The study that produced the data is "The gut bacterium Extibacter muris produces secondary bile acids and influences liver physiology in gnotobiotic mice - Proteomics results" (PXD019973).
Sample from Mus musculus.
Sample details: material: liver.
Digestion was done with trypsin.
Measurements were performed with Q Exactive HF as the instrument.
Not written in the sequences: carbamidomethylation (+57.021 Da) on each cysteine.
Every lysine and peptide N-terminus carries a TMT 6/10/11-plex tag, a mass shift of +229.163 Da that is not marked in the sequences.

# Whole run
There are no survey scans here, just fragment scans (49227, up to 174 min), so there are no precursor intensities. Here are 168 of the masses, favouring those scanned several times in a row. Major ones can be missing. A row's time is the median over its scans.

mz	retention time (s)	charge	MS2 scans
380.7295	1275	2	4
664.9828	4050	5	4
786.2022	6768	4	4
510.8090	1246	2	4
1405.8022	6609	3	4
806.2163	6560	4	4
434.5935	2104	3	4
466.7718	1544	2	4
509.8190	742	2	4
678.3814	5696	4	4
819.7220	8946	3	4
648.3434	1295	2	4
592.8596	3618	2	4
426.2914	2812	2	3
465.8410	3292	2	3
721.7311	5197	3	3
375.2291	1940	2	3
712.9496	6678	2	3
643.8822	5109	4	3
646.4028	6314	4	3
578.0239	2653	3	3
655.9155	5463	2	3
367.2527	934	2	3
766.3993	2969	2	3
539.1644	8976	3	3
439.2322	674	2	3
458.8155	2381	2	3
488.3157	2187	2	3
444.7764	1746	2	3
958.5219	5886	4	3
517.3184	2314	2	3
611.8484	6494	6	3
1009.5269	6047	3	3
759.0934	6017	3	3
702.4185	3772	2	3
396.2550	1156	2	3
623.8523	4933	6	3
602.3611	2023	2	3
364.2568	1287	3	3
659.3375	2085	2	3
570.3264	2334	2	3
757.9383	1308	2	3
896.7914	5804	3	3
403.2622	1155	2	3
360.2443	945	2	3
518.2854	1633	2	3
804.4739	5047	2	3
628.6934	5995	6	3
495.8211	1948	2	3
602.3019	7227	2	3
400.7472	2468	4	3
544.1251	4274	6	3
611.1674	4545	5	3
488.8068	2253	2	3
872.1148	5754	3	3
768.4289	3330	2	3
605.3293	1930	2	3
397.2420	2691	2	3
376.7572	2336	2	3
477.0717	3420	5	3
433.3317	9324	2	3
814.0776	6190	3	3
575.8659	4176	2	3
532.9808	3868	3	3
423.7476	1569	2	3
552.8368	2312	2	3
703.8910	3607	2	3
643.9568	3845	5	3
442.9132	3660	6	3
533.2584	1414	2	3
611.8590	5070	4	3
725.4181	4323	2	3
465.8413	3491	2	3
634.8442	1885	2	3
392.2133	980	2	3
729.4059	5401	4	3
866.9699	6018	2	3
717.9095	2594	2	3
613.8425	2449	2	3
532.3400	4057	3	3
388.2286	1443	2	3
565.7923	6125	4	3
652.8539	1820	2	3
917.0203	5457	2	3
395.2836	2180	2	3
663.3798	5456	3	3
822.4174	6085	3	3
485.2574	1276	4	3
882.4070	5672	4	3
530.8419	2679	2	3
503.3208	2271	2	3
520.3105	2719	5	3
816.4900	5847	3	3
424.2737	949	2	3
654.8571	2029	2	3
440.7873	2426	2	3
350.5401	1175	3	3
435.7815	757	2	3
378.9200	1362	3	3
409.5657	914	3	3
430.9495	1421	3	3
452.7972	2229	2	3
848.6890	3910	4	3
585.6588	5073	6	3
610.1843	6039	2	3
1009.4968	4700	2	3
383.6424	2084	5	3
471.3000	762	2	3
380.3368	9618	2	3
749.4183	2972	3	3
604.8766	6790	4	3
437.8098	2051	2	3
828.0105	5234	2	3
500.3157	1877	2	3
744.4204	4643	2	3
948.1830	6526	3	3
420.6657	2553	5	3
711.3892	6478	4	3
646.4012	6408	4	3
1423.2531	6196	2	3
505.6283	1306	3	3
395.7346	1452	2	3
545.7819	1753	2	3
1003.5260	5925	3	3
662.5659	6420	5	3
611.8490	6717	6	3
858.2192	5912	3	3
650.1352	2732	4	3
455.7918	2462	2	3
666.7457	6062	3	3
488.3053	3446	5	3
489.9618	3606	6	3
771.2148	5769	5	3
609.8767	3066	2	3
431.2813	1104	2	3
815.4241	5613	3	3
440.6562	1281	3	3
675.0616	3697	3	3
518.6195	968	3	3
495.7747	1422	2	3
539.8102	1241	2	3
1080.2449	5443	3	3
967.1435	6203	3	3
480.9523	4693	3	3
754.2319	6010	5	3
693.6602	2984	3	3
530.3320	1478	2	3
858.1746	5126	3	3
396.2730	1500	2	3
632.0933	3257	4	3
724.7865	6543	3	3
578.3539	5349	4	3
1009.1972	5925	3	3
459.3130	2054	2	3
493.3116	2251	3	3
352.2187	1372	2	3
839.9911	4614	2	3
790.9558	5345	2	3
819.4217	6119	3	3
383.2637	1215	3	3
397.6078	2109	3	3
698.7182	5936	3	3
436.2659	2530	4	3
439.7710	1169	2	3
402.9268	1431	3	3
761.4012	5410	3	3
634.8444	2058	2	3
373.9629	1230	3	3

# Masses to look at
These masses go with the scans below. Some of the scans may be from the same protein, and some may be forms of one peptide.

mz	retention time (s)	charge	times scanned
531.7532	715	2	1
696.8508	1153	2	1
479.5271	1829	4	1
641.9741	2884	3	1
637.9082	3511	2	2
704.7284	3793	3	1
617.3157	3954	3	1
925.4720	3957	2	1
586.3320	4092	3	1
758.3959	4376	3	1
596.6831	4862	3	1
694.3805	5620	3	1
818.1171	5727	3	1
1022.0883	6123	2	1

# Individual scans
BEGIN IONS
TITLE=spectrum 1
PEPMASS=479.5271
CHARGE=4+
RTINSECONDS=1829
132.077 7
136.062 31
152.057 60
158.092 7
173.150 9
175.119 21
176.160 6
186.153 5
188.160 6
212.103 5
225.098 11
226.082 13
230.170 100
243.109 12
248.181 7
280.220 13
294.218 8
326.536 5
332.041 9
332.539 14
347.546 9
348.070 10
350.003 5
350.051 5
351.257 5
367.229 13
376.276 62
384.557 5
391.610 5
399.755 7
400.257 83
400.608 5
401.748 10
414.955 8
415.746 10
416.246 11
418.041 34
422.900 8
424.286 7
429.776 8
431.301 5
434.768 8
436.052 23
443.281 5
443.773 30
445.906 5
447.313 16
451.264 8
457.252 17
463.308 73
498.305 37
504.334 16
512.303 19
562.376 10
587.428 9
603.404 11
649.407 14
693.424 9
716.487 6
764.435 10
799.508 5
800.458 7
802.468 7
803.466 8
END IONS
Interpretation: KPDSHQDSVSK, 99%
Fragment assignments:
376.276: y1
463.308: y2
562.376: y3
649.407: y4
764.435: y5
587.428: b1
294.218: b1++
799.508: b3
400.257: b3++
443.773: b4++
512.303: b5++
384.557: b6+++
422.900: b7+++
434.768: b4-H2O++
230.170: cleaved tag

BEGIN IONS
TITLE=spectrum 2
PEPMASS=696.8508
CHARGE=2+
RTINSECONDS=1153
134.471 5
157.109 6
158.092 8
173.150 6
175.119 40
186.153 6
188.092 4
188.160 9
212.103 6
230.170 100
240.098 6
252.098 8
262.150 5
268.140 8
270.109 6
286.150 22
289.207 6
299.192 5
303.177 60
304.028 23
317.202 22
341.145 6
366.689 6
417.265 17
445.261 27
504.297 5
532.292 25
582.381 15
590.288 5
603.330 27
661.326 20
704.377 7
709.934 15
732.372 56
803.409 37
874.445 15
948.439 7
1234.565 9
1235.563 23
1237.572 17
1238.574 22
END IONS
Interpretation: SQSAEAASEQR, 99%
Fragment assignments:
175.119: y1
303.177: y2
590.288: y5
661.326: y6
948.439: y9
317.202: b1
445.261: b2
532.292: b3
603.330: b4
732.372: b5
803.409: b6
874.445: b7
157.109: y1-H2O
158.092: y1-NH3
286.150: y2-NH3
289.207: a1
417.265: a2
504.297: a3
704.377: a5
230.170: cleaved tag

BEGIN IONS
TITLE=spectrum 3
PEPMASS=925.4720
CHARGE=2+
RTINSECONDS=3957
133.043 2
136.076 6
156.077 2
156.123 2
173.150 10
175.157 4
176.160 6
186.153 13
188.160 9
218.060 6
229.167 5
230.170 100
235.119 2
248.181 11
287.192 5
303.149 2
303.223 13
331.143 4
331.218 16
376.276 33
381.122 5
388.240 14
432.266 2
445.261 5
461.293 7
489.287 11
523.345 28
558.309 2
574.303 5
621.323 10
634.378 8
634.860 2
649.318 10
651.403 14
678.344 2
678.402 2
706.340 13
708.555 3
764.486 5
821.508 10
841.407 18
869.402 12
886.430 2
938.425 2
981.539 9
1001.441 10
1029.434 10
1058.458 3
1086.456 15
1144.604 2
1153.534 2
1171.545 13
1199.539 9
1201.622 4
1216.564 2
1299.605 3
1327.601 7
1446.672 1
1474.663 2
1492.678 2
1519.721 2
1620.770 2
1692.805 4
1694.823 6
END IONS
Interpretation: TGTCGYCGLQFK, 99%
Fragment assignments:
376.276: y1
523.345: y2
651.403: y3
764.486: y4
821.508: y5
981.539: y6
1144.604: y7
1201.622: y8
1519.721: y11
331.218: b1
388.240: b2
489.287: b3
649.318: b4
706.340: b5
869.402: b6
1029.434: b7
1086.456: b8
1199.539: b9
1327.601: b10
1474.663: b11
634.378: y3-NH3
303.223: a1
461.293: a3
621.323: a4
678.344: a5
841.407: a6
1001.441: a7
1058.458: a8
1171.545: a9
1299.605: a10
1446.672: a11
218.060: internal CG
331.143: internal CGL
381.122: internal CGY
133.043: imm C(cam)
136.076: imm Y
230.170: cleaved tag

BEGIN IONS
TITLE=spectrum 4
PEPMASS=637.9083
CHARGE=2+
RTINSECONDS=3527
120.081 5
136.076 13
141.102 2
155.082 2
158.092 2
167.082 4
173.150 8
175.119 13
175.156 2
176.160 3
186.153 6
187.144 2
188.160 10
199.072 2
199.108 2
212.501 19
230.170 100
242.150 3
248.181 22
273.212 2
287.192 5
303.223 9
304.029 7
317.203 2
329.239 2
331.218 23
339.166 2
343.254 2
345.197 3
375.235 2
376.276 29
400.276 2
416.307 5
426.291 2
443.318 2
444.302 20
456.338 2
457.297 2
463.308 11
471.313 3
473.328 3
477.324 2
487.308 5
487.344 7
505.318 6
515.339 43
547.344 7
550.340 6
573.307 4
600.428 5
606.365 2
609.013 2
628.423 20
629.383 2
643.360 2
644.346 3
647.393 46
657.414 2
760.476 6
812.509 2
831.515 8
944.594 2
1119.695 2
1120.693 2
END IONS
Interpretation: TIALPSSK, 99%
Fragment assignments:
376.276: y1
463.308: y2
550.340: y3
647.393: y4
760.476: y5
831.515: y6
944.594: y7
331.218: b1
444.302: b2
515.339: b3
628.423: b4
812.509: b6
629.383: y4-H2O
426.291: b2-H2O
303.223: a1
416.307: a2
487.344: a3
600.428: a4
230.170: cleaved tag

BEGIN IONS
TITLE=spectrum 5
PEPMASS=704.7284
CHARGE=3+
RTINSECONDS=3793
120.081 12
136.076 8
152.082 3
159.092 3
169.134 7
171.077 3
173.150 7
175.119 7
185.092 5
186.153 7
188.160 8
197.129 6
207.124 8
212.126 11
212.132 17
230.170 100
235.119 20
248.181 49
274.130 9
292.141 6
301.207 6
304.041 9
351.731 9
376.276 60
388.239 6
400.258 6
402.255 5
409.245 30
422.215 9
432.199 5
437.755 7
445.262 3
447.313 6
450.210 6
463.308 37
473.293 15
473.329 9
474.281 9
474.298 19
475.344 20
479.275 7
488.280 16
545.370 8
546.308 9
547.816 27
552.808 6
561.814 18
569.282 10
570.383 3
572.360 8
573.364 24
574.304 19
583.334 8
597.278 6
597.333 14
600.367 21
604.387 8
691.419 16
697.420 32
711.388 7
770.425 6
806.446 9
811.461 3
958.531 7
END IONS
Interpretation: KDDGTFALDSEVK, 99%
Fragment assignments:
376.276: y1
475.344: y2
604.387: y3
691.419: y4
806.446: y5
351.731: b2++
409.245: b3++
437.755: b4++
488.280: b5++
561.814: b6++
597.333: b7++
711.388: b9++
958.531: b5-NH3
479.275: b5-H2O++
552.808: b6-H2O++
120.081: imm F
230.170: cleaved tag

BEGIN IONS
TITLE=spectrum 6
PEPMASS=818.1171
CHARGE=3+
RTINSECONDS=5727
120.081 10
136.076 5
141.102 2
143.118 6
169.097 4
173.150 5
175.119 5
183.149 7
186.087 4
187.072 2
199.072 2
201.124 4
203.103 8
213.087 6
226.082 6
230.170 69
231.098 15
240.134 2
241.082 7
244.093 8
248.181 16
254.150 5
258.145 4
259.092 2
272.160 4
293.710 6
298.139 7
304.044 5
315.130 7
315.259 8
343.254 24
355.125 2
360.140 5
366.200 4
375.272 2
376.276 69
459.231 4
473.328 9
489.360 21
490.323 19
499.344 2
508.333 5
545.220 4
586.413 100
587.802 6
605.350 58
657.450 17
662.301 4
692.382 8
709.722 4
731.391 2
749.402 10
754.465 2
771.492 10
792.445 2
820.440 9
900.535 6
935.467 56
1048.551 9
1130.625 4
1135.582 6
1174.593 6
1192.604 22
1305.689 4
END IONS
Interpretation: no peptide assigned

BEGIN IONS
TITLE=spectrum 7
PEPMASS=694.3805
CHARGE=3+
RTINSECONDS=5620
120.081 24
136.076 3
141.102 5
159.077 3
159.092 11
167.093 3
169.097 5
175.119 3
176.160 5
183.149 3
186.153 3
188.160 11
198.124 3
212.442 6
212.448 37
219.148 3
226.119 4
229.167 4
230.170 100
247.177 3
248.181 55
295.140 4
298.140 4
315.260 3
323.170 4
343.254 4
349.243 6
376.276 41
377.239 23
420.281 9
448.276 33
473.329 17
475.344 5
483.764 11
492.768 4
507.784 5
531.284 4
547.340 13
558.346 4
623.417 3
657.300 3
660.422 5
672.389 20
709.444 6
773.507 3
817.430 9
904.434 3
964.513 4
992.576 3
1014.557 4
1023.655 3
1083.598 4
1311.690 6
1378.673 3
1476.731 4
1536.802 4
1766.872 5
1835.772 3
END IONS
Interpretation: FAPPQPAEPWSFVK, carrying a sodium ion in place of a proton (+21.982 Da) at an undetermined site, 90%
Fragment assignments:
376.276: y1
475.344: y2
709.444: y4
992.576: y6
1311.690: y9
1536.802: y11
817.430: y12++
377.239: b1
448.276: b2
349.243: a1
420.281: a2
323.170: internal PPQ
120.081: imm F
159.092: imm W
230.170: cleaved tag

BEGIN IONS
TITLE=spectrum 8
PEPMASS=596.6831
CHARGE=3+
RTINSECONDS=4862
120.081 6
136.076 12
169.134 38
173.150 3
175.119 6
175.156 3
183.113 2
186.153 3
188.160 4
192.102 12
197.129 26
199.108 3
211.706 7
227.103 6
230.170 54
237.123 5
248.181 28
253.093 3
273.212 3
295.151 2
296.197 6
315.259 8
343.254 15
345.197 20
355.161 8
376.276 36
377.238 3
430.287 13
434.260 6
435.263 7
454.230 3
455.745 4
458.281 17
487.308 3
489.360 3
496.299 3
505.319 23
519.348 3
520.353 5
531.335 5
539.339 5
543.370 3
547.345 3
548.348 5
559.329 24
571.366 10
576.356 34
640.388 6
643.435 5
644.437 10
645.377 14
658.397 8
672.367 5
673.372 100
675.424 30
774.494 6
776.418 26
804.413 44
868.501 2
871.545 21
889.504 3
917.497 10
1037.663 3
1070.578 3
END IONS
Interpretation: ISENMIPVVAEK, 99%
Fragment assignments:
376.276: y1
505.319: y2
576.356: y3
675.424: y4
774.494: y5
871.545: y6
343.254: b1
430.287: b2
559.329: b3
673.372: b4
804.413: b5
917.497: b6
487.308: y2-H2O
658.397: y4-NH3
315.259: a1
531.335: a3
645.377: a4
776.418: a5
889.504: a6
169.134: internal PV-CO
197.129: internal PV
296.197: internal PVV
230.170: cleaved tag

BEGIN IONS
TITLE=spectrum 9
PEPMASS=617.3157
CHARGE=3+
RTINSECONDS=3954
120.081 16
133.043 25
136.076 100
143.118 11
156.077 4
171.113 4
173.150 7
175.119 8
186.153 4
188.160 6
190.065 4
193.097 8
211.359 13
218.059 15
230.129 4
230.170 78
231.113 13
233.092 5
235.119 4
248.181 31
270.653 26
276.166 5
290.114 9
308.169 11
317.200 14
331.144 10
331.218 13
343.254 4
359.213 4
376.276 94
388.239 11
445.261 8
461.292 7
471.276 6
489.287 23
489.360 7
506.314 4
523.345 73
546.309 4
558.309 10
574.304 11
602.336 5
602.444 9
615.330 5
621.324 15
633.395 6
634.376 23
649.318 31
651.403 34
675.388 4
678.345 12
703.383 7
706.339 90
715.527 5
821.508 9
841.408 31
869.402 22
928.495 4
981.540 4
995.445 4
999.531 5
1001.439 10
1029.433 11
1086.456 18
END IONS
The same neutral mass as scan 3, in a different charge state and at about the same time. The peaks in common include that scan's b6, b7, b8, y1, y2, y3, y5 and y6.
Interpretation: TGTCGYCGLQFK, 99%
Fragment assignments:
376.276: y1
523.345: y2
651.403: y3
821.508: y5
981.540: y6
331.218: b1
388.239: b2
489.287: b3
649.318: b4
706.339: b5
869.402: b6
1029.433: b7
1086.456: b8
506.314: y2-NH3
633.395: y3-H2O
634.376: y3-NH3
471.276: b3-H2O
461.292: a3
621.324: a4
678.345: a5
841.408: a6
1001.439: a7
143.118: internal GL-CO
171.113: internal GL
190.065: internal CG-CO
218.059: internal CG
331.144: internal CGL
120.081: imm F
133.043: imm C(cam)
136.076: imm Y
230.170: cleaved tag

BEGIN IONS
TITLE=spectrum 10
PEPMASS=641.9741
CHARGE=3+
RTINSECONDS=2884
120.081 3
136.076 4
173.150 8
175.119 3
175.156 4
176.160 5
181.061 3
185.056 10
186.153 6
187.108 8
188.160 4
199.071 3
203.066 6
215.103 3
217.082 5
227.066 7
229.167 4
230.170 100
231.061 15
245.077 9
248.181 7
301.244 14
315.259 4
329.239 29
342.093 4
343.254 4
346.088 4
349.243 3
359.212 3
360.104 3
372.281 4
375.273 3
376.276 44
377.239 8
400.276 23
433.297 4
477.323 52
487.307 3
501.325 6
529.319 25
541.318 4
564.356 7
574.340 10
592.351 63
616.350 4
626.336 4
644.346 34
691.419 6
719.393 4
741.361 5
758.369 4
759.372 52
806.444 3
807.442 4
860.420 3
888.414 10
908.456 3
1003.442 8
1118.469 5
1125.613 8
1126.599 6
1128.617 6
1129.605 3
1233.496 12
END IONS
Interpretation: VAEDDEDDDVDTK, 99%
Fragment assignments:
376.276: y1
477.323: y2
592.351: y3
691.419: y4
806.444: y5
329.239: b1
400.276: b2
529.319: b3
644.346: b4
759.372: b5
888.414: b6
1003.442: b7
1118.469: b8
1233.496: b9
574.340: y3-H2O
626.336: b4-H2O
741.361: b5-H2O
301.244: a1
372.281: a2
501.325: a3
616.350: a4
860.420: a6
187.108: internal DV-CO
199.071: internal DT-H2O
203.066: internal DD-CO
215.103: internal DV
217.082: internal DT
227.066: internal ED-H2O
231.061: internal DD
245.077: internal ED
342.093: internal EDD-H2O
346.088: internal DDD
360.104: internal EDD
230.170: cleaved tag

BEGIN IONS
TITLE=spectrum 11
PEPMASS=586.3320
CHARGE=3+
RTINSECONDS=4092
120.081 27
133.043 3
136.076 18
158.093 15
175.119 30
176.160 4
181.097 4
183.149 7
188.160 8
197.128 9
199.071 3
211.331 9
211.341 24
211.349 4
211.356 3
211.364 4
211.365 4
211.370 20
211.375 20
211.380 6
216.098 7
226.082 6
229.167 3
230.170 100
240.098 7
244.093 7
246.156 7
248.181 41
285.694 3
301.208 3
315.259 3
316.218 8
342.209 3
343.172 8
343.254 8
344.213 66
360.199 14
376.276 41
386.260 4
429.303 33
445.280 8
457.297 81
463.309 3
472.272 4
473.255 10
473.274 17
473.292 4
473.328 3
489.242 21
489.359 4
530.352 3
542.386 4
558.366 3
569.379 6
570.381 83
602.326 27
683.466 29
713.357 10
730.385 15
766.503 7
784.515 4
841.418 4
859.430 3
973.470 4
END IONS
Interpretation: NILLTNEQLENAR, 99%
Fragment assignments:
175.119: y1
246.156: y2
360.199: y3
489.242: y4
602.326: y5
730.385: y6
859.430: y7
973.470: y8
344.213: b1
457.297: b2
570.381: b3
683.466: b4
784.515: b5
158.093: y1-NH3
343.172: y3-NH3
713.357: y6-NH3
841.418: y7-H2O
766.503: b5-H2O
316.218: a1
429.303: a2
542.386: a3
216.098: internal TN
226.082: internal NE-H2O
244.093: internal NE
230.170: cleaved tag

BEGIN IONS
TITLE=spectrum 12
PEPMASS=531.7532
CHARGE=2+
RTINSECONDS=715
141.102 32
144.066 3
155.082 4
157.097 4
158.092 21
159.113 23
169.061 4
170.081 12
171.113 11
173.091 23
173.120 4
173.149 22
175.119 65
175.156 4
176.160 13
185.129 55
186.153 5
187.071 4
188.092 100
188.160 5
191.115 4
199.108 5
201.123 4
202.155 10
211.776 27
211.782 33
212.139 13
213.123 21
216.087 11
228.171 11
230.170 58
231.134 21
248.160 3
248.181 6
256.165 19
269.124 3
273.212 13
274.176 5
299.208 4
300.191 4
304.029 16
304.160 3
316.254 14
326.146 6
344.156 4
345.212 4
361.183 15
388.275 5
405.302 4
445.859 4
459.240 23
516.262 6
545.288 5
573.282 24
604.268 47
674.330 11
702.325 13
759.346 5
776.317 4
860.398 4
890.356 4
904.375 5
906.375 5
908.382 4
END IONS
Interpretation: GGDGGEGER, 99%
Fragment assignments:
175.119: y1
304.160: y2
361.183: y3
604.268: y6
776.317: y8
459.240: b3
516.262: b4
573.282: b5
702.325: b6
759.346: b7
158.092: y1-NH3
344.156: y3-NH3
545.288: a5
674.330: a6
230.170: cleaved tag

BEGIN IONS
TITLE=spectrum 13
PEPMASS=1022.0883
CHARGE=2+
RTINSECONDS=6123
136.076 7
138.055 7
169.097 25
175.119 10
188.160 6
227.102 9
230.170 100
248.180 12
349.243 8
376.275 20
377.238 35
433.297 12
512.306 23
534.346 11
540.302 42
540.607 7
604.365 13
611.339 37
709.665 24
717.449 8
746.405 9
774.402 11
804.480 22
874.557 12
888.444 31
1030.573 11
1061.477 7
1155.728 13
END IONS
Interpretation: FYAYNPLAGGLLTGK, 99%
Fragment assignments:
376.275: y1
433.297: y2
534.346: y3
874.557: y7
1155.728: y10
377.238: b1
540.302: b2
611.339: b3
774.402: b4
888.444: b5
349.243: a1
512.306: a2
746.405: a4
136.076: imm Y
230.170: cleaved tag

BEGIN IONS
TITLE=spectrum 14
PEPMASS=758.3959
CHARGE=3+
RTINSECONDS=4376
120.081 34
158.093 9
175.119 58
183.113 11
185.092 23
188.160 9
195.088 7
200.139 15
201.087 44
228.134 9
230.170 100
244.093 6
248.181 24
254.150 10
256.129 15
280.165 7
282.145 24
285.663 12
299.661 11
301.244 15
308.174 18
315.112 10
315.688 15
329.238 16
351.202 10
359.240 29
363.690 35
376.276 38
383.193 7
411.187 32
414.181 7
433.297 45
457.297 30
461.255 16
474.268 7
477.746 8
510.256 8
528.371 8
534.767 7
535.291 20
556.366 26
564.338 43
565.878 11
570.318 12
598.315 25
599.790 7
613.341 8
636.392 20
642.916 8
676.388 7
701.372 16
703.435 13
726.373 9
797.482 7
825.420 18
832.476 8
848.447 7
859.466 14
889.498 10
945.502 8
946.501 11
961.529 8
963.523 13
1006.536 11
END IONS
Interpretation: VQVFEGAEDNLPDRDALR, 99%
Fragment assignments:
175.119: y1
359.240: y3
474.268: y4
315.688: y5++
535.291: y9++
329.238: b1
457.297: b2
556.366: b3
703.435: b4
832.476: b5
889.498: b6
158.093: y1-NH3
613.341: y5-NH3
825.420: y7-NH3
301.244: a1
528.371: a3
120.081: imm F
230.170: cleaved tag

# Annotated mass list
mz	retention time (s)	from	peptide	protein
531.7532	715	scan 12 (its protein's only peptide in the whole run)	GGDGGEGER	Tcerg1 (rests on one peptide)
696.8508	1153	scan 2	SQSAEAASEQR	Washc2
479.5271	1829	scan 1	KPDSHQDSVSK	Washc2
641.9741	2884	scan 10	VAEDDEDDDVDTK	Ptma
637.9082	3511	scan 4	TIALPSSK	Washc2
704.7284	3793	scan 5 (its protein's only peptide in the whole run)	KDDGTFALDSEVK	Deptor (rests on one peptide)
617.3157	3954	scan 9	TGTCGYCGLQFK	Ndufs6
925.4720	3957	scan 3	TGTCGYCGLQFK	Ndufs6
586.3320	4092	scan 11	NILLTNEQLENAR	Sfxn1
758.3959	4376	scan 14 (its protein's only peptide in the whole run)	VQVFEGAEDNLPDRDALR	Glyctk (rests on one peptide)
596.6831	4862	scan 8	ISENMIPVVAEK	Ces1d
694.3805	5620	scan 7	FAPPQPAEPWSFVK, carrying a sodium ion in place of a proton (+21.982 Da) at an undetermined site	Ces1d (or a close relative)
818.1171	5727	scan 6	no label	-
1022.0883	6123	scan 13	FYAYNPLAGGLLTGK	Akr7a2

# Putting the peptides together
- Scans 1, 2 and 4: 3 peptides of WASH complex subunit 2 (Washc2, Q6PGL7). These scans cover residues 510-517, 1213-1223 and 1305-1315 of its 1334 residues.
- Scans 7 and 8: 2 peptides of Carboxylesterase 1D (Ces1d, Q8VCT4). These scans cover residues 65-78 and 389-400 of its 565 residues. 1 of the peptides could also come from a close relative.